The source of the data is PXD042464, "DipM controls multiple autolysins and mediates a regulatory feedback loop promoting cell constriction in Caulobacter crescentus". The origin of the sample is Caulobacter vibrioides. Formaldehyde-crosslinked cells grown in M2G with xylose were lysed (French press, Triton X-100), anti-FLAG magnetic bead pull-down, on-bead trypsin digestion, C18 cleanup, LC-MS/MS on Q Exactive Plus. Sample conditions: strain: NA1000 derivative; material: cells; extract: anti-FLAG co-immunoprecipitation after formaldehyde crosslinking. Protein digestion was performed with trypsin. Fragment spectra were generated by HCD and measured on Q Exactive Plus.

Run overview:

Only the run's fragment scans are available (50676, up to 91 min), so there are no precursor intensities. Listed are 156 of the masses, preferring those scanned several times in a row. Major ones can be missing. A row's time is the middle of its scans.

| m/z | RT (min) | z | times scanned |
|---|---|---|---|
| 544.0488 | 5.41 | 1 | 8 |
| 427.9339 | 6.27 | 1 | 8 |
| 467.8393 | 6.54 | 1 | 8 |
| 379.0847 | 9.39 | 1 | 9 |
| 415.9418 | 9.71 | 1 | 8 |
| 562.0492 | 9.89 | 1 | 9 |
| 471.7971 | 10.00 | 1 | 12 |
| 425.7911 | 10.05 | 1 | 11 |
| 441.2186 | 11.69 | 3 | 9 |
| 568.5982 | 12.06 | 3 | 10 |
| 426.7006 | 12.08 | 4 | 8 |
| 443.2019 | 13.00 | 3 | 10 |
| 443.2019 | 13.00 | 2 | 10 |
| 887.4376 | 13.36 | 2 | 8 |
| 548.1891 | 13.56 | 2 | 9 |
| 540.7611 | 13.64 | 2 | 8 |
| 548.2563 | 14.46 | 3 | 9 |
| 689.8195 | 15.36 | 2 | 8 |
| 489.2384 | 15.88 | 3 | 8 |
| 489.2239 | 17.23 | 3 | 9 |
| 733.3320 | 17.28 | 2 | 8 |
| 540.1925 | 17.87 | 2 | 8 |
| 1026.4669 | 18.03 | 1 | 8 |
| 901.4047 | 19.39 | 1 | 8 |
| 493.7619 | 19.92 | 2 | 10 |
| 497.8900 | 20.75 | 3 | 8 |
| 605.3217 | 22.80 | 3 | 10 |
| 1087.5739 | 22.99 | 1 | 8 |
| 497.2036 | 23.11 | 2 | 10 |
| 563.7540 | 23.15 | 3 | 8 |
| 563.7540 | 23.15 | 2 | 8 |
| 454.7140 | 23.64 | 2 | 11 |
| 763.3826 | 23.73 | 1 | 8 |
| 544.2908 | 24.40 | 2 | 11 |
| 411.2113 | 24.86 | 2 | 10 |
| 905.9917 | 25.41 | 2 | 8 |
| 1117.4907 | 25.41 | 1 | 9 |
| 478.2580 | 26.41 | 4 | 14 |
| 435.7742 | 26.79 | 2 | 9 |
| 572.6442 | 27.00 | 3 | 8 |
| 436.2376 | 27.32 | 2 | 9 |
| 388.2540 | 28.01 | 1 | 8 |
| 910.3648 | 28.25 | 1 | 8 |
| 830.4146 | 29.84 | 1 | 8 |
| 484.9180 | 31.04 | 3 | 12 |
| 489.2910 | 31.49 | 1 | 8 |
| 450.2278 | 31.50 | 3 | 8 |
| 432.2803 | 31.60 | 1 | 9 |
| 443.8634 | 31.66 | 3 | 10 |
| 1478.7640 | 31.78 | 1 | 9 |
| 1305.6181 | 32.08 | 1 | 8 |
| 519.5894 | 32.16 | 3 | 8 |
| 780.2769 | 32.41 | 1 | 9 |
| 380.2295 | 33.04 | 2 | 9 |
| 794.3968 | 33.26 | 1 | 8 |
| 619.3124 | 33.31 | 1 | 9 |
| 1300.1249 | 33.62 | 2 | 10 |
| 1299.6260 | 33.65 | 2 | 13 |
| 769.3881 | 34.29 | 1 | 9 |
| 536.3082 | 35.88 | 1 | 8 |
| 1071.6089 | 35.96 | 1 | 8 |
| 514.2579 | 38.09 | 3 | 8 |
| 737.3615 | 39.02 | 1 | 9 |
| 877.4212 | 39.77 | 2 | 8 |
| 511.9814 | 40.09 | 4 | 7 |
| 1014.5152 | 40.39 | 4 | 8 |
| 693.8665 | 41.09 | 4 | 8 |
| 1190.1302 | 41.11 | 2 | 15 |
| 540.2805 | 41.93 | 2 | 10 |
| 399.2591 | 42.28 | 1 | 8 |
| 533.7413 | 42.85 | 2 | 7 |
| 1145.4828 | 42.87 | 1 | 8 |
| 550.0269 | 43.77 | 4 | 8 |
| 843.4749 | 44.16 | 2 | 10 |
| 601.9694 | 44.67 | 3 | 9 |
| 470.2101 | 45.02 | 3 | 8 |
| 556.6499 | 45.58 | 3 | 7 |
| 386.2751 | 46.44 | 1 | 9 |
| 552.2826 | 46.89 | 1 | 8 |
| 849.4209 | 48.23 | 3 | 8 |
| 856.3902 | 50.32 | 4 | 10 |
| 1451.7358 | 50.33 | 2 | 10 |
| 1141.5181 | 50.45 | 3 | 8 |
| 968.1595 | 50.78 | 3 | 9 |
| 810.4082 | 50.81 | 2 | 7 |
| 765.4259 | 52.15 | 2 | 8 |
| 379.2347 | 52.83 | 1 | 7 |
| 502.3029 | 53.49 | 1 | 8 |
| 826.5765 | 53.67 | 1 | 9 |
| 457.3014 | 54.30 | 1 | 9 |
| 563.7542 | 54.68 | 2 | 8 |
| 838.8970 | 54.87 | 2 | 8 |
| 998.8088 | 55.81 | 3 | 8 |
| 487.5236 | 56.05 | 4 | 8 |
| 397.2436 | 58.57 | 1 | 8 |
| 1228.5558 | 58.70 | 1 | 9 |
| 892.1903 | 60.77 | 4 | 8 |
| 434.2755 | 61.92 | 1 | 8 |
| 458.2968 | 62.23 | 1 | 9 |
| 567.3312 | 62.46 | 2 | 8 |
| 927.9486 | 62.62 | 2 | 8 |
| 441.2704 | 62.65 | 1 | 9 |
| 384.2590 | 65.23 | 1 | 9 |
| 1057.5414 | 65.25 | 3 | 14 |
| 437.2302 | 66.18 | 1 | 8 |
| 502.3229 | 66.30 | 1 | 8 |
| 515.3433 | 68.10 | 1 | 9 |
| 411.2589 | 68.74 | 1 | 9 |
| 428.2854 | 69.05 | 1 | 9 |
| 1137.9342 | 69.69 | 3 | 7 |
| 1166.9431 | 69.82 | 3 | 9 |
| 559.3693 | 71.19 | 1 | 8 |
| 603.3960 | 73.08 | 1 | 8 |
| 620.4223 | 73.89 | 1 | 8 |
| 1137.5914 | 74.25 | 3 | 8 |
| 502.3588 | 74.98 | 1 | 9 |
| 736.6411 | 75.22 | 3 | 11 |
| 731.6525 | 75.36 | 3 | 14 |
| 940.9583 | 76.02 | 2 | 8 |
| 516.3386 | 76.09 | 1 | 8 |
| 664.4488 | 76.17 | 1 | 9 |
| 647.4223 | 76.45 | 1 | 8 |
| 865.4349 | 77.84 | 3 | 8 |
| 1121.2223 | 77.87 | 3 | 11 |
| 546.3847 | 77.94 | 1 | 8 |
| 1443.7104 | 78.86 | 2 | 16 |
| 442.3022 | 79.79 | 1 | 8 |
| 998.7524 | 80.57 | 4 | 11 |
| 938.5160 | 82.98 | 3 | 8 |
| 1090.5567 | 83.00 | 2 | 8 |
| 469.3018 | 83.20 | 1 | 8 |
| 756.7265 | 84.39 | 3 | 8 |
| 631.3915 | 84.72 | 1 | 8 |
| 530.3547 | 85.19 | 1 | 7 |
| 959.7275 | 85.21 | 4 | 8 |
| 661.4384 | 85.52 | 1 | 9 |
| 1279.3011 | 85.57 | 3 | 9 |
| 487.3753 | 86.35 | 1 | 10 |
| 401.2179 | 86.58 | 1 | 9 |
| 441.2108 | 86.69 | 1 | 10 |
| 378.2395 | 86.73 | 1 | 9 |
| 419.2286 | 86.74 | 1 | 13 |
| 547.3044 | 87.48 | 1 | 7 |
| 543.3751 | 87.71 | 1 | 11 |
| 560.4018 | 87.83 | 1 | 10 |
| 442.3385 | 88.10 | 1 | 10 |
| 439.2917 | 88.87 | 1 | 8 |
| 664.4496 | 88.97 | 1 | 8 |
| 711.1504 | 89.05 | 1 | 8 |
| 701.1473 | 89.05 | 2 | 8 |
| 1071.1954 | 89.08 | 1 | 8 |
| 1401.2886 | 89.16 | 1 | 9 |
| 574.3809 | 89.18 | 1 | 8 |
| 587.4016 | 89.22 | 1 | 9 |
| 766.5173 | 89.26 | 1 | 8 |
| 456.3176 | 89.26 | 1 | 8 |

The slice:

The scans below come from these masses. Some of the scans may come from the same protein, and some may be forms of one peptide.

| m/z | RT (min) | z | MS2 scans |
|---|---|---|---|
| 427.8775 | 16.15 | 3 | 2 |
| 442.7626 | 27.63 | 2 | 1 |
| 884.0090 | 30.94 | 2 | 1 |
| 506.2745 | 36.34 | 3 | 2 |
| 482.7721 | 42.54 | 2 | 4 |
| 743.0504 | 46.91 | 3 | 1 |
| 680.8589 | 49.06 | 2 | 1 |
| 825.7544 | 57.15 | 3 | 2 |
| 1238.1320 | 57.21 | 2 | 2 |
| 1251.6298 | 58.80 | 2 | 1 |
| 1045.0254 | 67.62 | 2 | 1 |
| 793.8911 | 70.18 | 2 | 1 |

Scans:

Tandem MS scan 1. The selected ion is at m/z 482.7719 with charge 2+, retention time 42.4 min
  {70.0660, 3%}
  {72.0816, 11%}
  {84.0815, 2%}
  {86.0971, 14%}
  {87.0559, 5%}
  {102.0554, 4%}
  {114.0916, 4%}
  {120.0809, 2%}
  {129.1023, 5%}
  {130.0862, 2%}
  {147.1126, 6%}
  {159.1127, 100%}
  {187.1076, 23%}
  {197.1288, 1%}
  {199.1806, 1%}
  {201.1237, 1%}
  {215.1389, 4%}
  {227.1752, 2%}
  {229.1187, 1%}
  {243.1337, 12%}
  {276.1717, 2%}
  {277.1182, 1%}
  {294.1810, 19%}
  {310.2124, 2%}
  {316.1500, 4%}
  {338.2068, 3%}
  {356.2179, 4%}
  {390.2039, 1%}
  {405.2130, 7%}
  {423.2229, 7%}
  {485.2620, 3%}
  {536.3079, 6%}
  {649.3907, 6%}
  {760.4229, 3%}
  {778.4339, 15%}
Putative peptide: SVELIEFK
Match probability: 0.99
Protein: Acylamino-acid-releasing enzyme (CCNA_03355, A0A0H3CC42)
Interpreted peaks:
ion	m/z
y(1)+	147.1126
y(2)+	294.1810
y(3)+	423.2229
y(4)+	536.3079
y(5)+	649.3907
y(6)+	778.4339
b(2)+	187.1076
b(3)+	316.1500
y(1)-H2O+	129.1023
y(1)-NH3+	130.0862
y(2)-H2O+	276.1717
y(3)-H2O+	405.2130
y(6)-H2O+	760.4229
a(2)+	159.1127
int. LI-CO	199.1806
int. VE-CO	201.1237
int. EL-CO	215.1389
int. LI	227.1752
int. VE	229.1187
int. EL	243.1337
int. EF	277.1182
int. ELI-H2O	338.2068
int. ELI	356.2179
int. IEF	390.2039
int. ELIE	485.2620
Imm-V	72.0816
Imm-K-NH3	84.0815
Imm-L/I	86.0971
Imm-E	102.0554
Imm-F	120.0809

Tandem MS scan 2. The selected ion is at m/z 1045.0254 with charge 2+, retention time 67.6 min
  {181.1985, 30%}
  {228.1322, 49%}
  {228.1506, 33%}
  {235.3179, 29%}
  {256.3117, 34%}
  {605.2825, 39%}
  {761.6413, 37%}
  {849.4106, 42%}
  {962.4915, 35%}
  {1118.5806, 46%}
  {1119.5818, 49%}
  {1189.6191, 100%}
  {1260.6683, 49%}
Putative peptide: NLNSWDVAAGVLMIQESGGK
Match probability: 0.90
Protein: Inositol-1-monophosphatase (suhB, Q9A3D5)
Interpreted peaks:
ion	m/z
y(6)+	605.2825
y(8)+	849.4106
y(9)+	962.4915
y(11)+	1118.5806
y(12)+	1189.6191
y(13)+	1260.6683
b(2)+	228.1322
y(11)+ isotope	1119.5818

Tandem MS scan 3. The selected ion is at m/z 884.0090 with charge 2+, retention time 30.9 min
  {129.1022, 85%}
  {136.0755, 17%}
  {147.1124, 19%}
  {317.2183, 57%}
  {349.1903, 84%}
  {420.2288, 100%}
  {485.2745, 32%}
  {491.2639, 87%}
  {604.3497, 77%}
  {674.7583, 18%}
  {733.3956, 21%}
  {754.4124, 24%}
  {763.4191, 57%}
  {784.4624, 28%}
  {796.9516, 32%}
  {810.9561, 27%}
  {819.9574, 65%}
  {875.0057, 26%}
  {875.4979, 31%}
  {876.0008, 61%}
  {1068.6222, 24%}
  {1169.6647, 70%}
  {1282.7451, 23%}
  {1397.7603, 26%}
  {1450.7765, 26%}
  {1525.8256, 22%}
Putative peptide: KLQDLTGARPQLEGLK
Match probability: 0.99
Protein: Acylamino-acid-releasing enzyme (CCNA_03355, A0A0H3CC42)
Interpreted peaks:
ion	m/z
y(1)+	147.1124
y(3)+	317.2183
y(7)+	784.4624
y(10)+	1068.6222
y(11)+	1169.6647
y(12)+	1282.7451
y(13)+	1397.7603
y(14)+	1525.8256
y(14)++	763.4191
y(15)++	819.9574
b(4)+	485.2745
b(13)+	1450.7765
b(14)++	754.4124
b(15)++	810.9561
y(1)-H2O+	129.1022
p-H2O++	875.0057
p-NH3++	875.4979
p-NH3++ isotope	876.0008

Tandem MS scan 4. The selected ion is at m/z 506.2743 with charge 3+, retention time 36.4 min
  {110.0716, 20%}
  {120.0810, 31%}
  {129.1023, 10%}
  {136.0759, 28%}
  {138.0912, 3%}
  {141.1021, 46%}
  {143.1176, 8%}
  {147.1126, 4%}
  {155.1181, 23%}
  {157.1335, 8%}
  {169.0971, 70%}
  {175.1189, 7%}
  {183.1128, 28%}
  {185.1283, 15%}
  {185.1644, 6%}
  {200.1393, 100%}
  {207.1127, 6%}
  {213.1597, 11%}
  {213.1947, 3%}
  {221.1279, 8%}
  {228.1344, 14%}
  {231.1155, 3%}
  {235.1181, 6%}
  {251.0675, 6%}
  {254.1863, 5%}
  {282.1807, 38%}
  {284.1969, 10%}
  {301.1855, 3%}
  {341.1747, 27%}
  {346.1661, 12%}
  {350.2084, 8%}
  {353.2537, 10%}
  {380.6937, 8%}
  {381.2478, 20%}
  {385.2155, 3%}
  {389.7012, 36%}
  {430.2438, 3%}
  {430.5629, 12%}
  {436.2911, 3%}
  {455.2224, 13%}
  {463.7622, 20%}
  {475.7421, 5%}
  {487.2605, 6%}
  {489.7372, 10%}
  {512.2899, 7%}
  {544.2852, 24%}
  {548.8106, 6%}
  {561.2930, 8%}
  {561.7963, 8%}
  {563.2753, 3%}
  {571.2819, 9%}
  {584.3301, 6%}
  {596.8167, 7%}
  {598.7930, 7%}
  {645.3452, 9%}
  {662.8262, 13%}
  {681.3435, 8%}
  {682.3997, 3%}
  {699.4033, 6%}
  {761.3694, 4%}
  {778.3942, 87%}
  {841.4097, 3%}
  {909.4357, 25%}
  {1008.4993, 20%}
Putative peptide: NLPAIVMPHGGPSAR
Match probability: 0.99
Protein: Acylamino-acid-releasing enzyme (CCNA_03355, A0A0H3CC42)
Interpreted peaks:
ion	m/z
y(1)+	175.1189
y(4)+	430.2438
y(5)+	487.2605
y(6)+	544.2852
y(7)+	681.3435
y(7)++	341.1747
y(8)+	778.3942
y(8)++	389.7012
y(9)+	909.4357
y(9)++	455.2224
y(10)+	1008.4993
y(11)++	561.2930
y(12)++	596.8167
y(13)++	645.3452
y(13)+++	430.5629
b(2)+	228.1344
y(4)-NH3++	207.1127
y(8)-NH3+	761.3694
y(8)-H2O++	380.6937
a(2)+	200.1393
int. PA-CO	141.1021
int. AI-CO	157.1335
int. PA	169.0971
int. AI	185.1283
int. IV-CO	185.1644
int. IV	213.1597
int. VM	231.1155
int. PH	235.1181
int. LPA	282.1807
int. AIV	284.1969
int. PAIV	381.2478
int. PAIVM	512.2899
Imm-H	110.0716
y(11)++ isotope	561.7963

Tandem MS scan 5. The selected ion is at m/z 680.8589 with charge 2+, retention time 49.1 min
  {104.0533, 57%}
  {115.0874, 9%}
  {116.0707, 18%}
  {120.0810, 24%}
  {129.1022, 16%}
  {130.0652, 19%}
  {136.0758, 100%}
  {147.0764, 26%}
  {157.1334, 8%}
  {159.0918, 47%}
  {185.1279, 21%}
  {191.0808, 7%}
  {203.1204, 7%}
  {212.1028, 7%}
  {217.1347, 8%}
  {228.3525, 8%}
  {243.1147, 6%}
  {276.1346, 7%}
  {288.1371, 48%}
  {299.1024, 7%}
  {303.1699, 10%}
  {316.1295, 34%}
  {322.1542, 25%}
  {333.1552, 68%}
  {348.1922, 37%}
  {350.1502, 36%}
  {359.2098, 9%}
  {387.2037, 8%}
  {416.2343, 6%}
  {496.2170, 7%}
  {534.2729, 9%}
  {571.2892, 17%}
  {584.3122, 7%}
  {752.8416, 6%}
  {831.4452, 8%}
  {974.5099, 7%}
Putative peptide: VGMVFQKPNPFP
Match probability: 0.70
Protein: Phosphate import ATP-binding protein PstB (pstB, B8GYG4), if the peptide is right
Interpreted peaks:
ion	m/z
y(1)+	116.0707
y(5)+	571.2892
y(8)+	974.5099
b(3)+	288.1371
b(4)+	387.2037
b(5)+	534.2729
a(2)+	129.1022
a(4)+	359.2098
Imm-M	104.0533
Imm-F	120.0810

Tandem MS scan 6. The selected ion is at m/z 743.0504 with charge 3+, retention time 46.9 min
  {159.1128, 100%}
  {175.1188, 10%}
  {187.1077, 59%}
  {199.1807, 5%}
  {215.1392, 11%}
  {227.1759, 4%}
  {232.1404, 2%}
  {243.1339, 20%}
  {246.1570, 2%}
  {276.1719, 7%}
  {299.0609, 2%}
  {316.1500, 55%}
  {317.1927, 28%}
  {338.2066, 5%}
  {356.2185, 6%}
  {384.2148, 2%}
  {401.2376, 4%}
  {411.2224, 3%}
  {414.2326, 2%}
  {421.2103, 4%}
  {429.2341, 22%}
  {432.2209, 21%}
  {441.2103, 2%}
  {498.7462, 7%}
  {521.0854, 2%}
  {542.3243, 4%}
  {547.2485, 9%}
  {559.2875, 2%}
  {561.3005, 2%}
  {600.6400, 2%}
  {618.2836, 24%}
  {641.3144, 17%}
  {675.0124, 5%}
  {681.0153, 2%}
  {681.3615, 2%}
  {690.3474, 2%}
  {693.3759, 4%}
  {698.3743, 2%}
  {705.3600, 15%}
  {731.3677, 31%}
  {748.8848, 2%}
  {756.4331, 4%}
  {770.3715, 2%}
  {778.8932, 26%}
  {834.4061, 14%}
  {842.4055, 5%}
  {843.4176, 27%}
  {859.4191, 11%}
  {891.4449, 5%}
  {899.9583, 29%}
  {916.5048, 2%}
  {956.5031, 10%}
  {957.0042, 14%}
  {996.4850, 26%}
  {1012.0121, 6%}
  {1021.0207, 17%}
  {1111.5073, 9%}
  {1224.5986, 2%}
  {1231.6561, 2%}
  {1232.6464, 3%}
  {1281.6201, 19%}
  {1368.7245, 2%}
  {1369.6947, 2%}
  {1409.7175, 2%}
Against scan 1, the neutral mass is about 1262.60 Da heavier. The peaks in common include scan 1's b(2)+ and b(3)+. Shifted by that mass: that scan's y(1)+ to 1409.7175 (y(13)+ here).
Putative peptide: SVELIEFKGLDHQLADDAAR
Match probability: 0.99
Protein: Acylamino-acid-releasing enzyme (CCNA_03355, A0A0H3CC42)
Interpreted peaks:
ion	m/z
y(1)+	175.1188
y(2)+	246.1570
y(3)+	317.1927
y(4)+	432.2209
y(5)+	547.2485
y(6)+	618.2836
y(7)+	731.3677
y(8)+	859.4191
y(9)+	996.4850
y(9)++	498.7462
y(10)+	1111.5073
y(11)+	1224.5986
y(12)+	1281.6201
y(12)++	641.3144
y(13)+	1409.7175
y(13)++	705.3600
y(14)++	778.8932
y(15)++	843.4176
y(16)++	899.9583
y(17)++	956.5031
y(18)++	1021.0207
y(18)+++	681.0153
b(2)+	187.1077
b(3)+	316.1500
b(4)+	429.2341
b(5)+	542.3243
b(11)+	1231.6561
b(12)+	1368.7245
b(13)++	748.8848
y(8)-NH3+	842.4055
y(8)-H2O++	421.2103
y(15)-H2O++	834.4061
y(16)-NH3++	891.4449
y(18)-H2O++	1012.0121
b(4)-H2O+	411.2224
a(2)+	159.1128
a(4)+	401.2376
int. LI-CO	199.1807
int. EL-CO	215.1392
int. LI	227.1759
int. EL	243.1339
int. FK	276.1719
int. ELI-H2O	338.2066
int. ELI	356.2185
int. KGLD	414.2326
y(17)++ isotope	957.0042

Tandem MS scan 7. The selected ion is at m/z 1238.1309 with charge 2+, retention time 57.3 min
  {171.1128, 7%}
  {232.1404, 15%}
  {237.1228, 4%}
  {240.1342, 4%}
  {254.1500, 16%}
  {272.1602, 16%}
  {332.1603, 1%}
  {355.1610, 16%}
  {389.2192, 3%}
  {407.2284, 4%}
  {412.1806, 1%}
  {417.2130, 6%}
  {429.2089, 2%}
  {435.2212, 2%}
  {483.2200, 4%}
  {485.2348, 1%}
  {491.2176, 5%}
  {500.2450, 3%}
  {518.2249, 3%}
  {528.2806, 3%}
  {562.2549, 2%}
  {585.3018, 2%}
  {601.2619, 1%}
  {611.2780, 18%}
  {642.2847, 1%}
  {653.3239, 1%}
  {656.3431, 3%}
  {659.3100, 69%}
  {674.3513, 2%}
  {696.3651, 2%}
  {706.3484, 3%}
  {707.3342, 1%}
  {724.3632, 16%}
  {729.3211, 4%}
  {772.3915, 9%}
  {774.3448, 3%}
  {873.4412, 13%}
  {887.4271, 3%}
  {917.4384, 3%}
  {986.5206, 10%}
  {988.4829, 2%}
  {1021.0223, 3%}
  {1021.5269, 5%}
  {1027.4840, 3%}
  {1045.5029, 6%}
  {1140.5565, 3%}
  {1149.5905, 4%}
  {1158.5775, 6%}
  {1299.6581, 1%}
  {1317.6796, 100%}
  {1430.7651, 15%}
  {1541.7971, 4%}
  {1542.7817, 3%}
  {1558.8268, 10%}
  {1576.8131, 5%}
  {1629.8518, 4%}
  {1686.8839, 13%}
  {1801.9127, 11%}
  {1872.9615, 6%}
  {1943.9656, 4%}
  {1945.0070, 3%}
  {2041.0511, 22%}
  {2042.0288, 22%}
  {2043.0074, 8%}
Putative peptide: AVTYPAADGAQIPAYLTLPAGSDGR
Match probability: 0.99
Protein: Acylamino-acid-releasing enzyme (CCNA_03355, A0A0H3CC42)
Interpreted peaks:
ion	m/z
y(2)+	232.1404
y(5)+	491.2176
y(6)+	562.2549
y(7)+	659.3100
y(8)+	772.3915
y(9)+	873.4412
y(10)+	986.5206
y(11)+	1149.5905
y(13)+	1317.6796
y(14)+	1430.7651
y(15)+	1558.8268
y(16)+	1629.8518
y(17)+	1686.8839
y(18)+	1801.9127
y(19)+	1872.9615
y(20)+	1943.9656
y(21)+	2041.0511
y(21)++	1021.0223
b(2)+	171.1128
b(3)+	272.1602
b(4)+	435.2212
b(7)+	674.3513
b(10)+	917.4384
b(11)+	1045.5029
b(12)+	1158.5775
b(21)+	2042.0288
y(7)-NH3+	642.2847
y(13)-H2O+	1299.6581
y(15)-NH3+	1541.7971
b(3)-H2O+	254.1500
b(4)-H2O+	417.2130
b(6)-H2O+	585.3018
b(7)-H2O+	656.3431
b(11)-H2O+	1027.4840
b(12)-H2O+	1140.5565
a(4)+	407.2284
int. PAA	240.1342
int. YPA	332.1603
int. PAAD	355.1610
int. PAADG	412.1806
int. PAADGA	483.2200
y(21)++ isotope	1021.5269

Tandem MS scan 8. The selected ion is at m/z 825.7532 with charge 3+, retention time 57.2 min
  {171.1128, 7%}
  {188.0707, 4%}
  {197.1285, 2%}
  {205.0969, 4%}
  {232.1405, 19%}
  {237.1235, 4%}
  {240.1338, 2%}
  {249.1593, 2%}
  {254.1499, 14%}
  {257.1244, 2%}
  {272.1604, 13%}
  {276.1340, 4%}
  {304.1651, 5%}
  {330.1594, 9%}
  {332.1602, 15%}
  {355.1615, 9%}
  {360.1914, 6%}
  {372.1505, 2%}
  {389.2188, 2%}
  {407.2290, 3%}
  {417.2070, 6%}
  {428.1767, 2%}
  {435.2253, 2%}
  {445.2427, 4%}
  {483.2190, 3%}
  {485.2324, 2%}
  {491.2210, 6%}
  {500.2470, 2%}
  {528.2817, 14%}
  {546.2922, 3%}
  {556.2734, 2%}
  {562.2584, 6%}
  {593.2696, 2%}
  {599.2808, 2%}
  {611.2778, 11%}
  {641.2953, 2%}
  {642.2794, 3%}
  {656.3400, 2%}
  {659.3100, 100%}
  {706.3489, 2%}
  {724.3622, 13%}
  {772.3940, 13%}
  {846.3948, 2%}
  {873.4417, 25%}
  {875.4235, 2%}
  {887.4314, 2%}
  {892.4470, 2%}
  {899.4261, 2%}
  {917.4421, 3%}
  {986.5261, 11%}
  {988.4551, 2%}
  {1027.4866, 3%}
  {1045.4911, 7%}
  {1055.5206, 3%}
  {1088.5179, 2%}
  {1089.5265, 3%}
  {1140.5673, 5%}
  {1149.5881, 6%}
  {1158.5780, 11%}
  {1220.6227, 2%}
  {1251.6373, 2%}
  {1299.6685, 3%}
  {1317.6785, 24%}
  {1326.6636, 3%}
Same neutral mass as scan 7, in a different charge state and at about the same time. Recurring here: scan 7's y(5)+, y(6)+, y(7)+, y(8)+, y(9)+, y(10)+, y(11)+ and y(13)+.
Putative peptide: AVTYPAADGAQIPAYLTLPAGSDGR
Match probability: 0.99
Protein: Acylamino-acid-releasing enzyme (CCNA_03355, A0A0H3CC42)
Interpreted peaks:
ion	m/z
y(2)+	232.1405
y(5)+	491.2210
y(6)+	562.2584
y(7)+	659.3100
y(7)++	330.1594
y(8)+	772.3940
y(9)+	873.4417
y(10)+	986.5261
y(11)+	1149.5881
y(12)+	1220.6227
y(13)+	1317.6785
b(2)+	171.1128
b(3)+	272.1604
b(4)+	435.2253
b(9)+	846.3948
b(10)+	917.4421
b(11)+	1045.4911
b(12)+	1158.5780
b(14)+	1326.6636
y(7)-H2O+	641.2953
y(7)-NH3+	642.2794
y(13)-H2O+	1299.6685
y(18)-H2O++	892.4470
b(3)-H2O+	254.1499
b(7)-H2O+	656.3400
b(10)-H2O+	899.4261
b(11)-H2O+	1027.4866
b(12)-H2O+	1140.5673
a(4)+	407.2290
int. PAA	240.1338
int. GAQ	257.1244
int. YPA	332.1602
int. PAAD	355.1615
int. DGAQ	372.1505
int. PAGSD	428.1767
int. IPAY	445.2427
int. PAADGA	483.2190
int. PAYLT	546.2922

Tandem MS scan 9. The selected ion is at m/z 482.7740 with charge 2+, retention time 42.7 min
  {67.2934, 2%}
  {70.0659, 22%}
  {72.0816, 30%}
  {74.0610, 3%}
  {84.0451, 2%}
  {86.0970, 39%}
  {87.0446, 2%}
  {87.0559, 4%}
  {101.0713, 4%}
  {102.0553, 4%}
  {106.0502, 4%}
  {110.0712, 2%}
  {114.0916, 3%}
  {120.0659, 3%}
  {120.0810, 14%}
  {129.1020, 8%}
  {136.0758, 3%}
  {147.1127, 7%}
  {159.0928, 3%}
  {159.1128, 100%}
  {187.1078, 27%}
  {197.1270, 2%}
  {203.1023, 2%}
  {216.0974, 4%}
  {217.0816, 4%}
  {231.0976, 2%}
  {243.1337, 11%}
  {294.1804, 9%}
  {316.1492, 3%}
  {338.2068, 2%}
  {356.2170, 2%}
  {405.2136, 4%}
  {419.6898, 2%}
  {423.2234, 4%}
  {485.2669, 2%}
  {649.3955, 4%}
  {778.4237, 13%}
The same precursor as scan 1 and at about the same time. Shared peaks include that scan's b(2)+, b(3)+, y(1)+, y(2)+, y(3)+ and y(5)+.
Putative peptide: SVELIEFK
Match probability: 0.90
Protein: Acylamino-acid-releasing enzyme (CCNA_03355, A0A0H3CC42)
Interpreted peaks:
ion	m/z
y(1)+	147.1127
y(2)+	294.1804
y(3)+	423.2234
y(5)+	649.3955
b(2)+	187.1078
b(3)+	316.1492
y(1)-H2O+	129.1020
y(3)-H2O+	405.2136
a(2)+	159.1128
int. EL	243.1337
int. ELI-H2O	338.2068
int. ELI	356.2170
Imm-V	72.0816
Imm-E-H2O	84.0451
Imm-L/I	86.0970
Imm-E	102.0553
Imm-F	120.0810

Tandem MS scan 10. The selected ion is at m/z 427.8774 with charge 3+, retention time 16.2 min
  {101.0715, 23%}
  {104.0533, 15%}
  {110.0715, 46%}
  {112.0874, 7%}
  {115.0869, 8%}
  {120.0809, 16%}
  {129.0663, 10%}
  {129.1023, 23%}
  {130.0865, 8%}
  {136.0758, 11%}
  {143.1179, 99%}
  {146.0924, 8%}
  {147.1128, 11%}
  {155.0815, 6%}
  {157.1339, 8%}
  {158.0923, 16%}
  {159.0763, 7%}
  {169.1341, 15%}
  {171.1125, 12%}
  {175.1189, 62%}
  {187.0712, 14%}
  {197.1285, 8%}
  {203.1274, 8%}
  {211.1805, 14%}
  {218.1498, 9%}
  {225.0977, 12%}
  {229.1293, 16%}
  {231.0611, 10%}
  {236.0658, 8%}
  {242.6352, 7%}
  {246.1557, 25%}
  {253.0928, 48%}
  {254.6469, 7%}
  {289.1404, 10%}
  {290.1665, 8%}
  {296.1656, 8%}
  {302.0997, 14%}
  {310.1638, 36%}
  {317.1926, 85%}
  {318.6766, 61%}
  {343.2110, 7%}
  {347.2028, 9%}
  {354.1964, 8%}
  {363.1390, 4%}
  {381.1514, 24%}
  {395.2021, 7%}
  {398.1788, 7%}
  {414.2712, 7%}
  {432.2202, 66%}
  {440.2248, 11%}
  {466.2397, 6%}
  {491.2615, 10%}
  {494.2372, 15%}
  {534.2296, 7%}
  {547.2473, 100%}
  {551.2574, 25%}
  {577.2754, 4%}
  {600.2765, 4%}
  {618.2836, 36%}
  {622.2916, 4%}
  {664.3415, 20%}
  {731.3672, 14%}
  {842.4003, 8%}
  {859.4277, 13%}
Against scan 6, the neutral mass is about 945.52 Da lighter. The peaks in common include that scan's y(1)+, y(2)+, y(3)+, y(4)+, y(5)+, y(6)+, y(7)+ and y(8)+.
Putative peptide: GLDHQLADDAAR
Match probability: 0.99
Protein: Acylamino-acid-releasing enzyme (CCNA_03355, A0A0H3CC42)
Interpreted peaks:
ion	m/z
y(1)+	175.1189
y(2)+	246.1557
y(3)+	317.1926
y(4)+	432.2202
y(5)+	547.2473
y(6)+	618.2836
y(7)+	731.3672
y(8)+	859.4277
b(2)+	171.1125
b(5)+	551.2574
b(6)+	664.3415
y(1)-NH3+	158.0923
y(2)-NH3+	229.1293
y(6)-H2O+	600.2765
y(8)-NH3+	842.4003
b(5)-NH3+	534.2296
a(2)+	143.1179
int. AD-CO	159.0763
int. AD	187.0712
int. DH-CO	225.0977
int. DD	231.0611
int. DH	253.0928
int. ADD	302.0997
int. DHQ	381.1514
int. LDHQ	494.2372
Imm-Q	101.0715
Imm-H	110.0715
Imm-R-NH3	112.0874

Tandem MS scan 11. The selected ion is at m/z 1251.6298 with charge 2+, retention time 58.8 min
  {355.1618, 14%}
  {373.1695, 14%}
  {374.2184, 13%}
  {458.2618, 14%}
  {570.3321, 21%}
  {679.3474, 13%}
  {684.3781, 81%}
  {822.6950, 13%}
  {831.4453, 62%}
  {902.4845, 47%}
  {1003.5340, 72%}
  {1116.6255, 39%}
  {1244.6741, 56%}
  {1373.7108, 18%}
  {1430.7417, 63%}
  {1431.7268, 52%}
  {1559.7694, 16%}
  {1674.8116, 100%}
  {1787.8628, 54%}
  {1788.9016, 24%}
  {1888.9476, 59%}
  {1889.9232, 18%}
Putative peptide: SIDGLQTIDEGEGAITAFGGPVQAR
Match probability: 0.99
Protein: Phosphonates import ATP-binding protein PhnC (phnC, Q9AB70)
Interpreted peaks:
ion	m/z
y(3)+	374.2184
y(5)+	570.3321
y(7)+	684.3781
y(8)+	831.4453
y(9)+	902.4845
y(10)+	1003.5340
y(11)+	1116.6255
y(13)+	1244.6741
y(14)+	1373.7108
y(15)+	1430.7417
y(16)+	1559.7694
y(17)+	1674.8116
y(18)+	1787.8628
y(19)+	1888.9476
b(4)+	373.1695
b(4)-H2O+	355.1618

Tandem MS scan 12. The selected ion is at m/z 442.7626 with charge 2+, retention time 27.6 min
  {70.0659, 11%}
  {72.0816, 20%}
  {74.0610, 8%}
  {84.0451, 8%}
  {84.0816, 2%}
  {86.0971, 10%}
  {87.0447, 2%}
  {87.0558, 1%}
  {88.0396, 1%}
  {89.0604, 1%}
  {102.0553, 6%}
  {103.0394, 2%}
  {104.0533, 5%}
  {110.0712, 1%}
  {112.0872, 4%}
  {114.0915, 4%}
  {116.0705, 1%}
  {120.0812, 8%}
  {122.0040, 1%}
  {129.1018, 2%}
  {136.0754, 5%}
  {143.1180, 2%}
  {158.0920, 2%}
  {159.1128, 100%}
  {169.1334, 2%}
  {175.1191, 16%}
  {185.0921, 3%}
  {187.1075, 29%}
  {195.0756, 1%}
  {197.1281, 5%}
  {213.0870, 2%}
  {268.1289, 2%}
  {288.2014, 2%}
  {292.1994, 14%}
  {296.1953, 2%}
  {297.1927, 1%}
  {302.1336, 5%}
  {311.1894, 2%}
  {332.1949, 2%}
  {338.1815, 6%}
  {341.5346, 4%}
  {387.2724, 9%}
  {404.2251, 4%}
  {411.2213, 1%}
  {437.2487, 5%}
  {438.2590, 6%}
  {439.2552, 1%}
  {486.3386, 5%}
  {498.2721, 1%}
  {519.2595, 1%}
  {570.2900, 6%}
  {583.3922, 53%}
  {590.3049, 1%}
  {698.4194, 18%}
Putative peptide: SVDPVVLR
Match probability: 0.99
Protein: Phosphate import ATP-binding protein PstB (pstB, B8GYG4)
Interpreted peaks:
ion	m/z
y(1)+	175.1191
y(2)+	288.2014
y(3)+	387.2724
y(4)+	486.3386
y(5)+	583.3922
y(5)++	292.1994
y(6)+	698.4194
b(2)+	187.1075
b(3)+	302.1336
y(1)-NH3+	158.0920
a(2)+	159.1128
int. PV-CO	169.1334
int. DP-CO	185.0921
int. PV	197.1281
int. DP	213.0870
int. PVV	296.1953
int. VDPV	411.2213
Imm-P	70.0659
Imm-V	72.0816
Imm-L/I	86.0971
Imm-D	88.0396
Imm-R-NH3	112.0872

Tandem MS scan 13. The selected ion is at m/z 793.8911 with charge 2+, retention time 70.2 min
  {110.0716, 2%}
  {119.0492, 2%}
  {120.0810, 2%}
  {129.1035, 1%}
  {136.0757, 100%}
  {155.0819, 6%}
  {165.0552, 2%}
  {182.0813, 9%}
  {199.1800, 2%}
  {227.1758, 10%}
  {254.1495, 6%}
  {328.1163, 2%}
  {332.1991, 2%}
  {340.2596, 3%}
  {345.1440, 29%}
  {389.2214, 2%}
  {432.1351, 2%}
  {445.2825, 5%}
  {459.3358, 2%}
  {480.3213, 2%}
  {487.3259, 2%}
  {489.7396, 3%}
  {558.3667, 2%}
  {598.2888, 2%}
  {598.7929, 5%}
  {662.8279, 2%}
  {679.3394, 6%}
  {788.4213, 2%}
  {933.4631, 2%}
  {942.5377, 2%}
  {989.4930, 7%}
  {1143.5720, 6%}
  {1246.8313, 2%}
Putative peptide: LLLFAGGDSDPGVYY
Match probability: 0.99
Protein: Acylamino-acid-releasing enzyme (CCNA_03355, A0A0H3CC42)
Interpreted peaks:
ion	m/z
y(1)+	182.0813
y(2)+	345.1440
y(5)+	598.2888
b(2)+	227.1758
b(3)+	340.2596
b(4)+	487.3259
b(5)+	558.3667
b(10)+	989.4930
b(12)+	1143.5720
a(2)+	199.1800
a(4)+	459.3358
int. PG	155.0819
int. PGV	254.1495
int. LFA	332.1991
int. LFAG	389.2214
int. LLFA	445.2825
Imm-F	120.0810
Imm-Y	136.0757

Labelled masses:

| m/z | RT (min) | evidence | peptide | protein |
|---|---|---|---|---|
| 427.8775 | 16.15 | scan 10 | GLDHQLADDAAR | Acylamino-acid-releasing enzyme (A0A0H3CC42) |
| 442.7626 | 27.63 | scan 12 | SVDPVVLR | pstB |
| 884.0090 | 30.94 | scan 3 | KLQDLTGARPQLEGLK | Acylamino-acid-releasing enzyme (A0A0H3CC42) |
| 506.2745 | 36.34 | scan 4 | NLPAIVMPHGGPSAR | Acylamino-acid-releasing enzyme (A0A0H3CC42) |
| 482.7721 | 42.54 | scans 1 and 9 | SVELIEFK | Acylamino-acid-releasing enzyme (A0A0H3CC42) |
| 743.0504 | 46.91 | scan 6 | SVELIEFKGLDHQLADDAAR | Acylamino-acid-releasing enzyme (A0A0H3CC42) |
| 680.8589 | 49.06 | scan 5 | VGMVFQKPNPFP (uncertain) | pstB, if the peptide is right |
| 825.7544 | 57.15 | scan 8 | AVTYPAADGAQIPAYLTLPAGSDGR | Acylamino-acid-releasing enzyme (A0A0H3CC42) |
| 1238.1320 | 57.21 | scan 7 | AVTYPAADGAQIPAYLTLPAGSDGR | Acylamino-acid-releasing enzyme (A0A0H3CC42) |
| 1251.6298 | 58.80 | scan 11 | SIDGLQTIDEGEGAITAFGGPVQAR | phnC |
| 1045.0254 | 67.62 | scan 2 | NLNSWDVAAGVLMIQESGGK | suhB |
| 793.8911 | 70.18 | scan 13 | LLLFAGGDSDPGVYY | Acylamino-acid-releasing enzyme (A0A0H3CC42) |

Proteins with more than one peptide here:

- Scans 1, 3, 4, 6, 7, 8, 9, 10 and 13: 7 peptides of Acylamino-acid-releasing enzyme (CCNA_03355, A0A0H3CC42). These scans cover residues 369-383, 391-406, 412-451 and 625-644 of its 661 residues.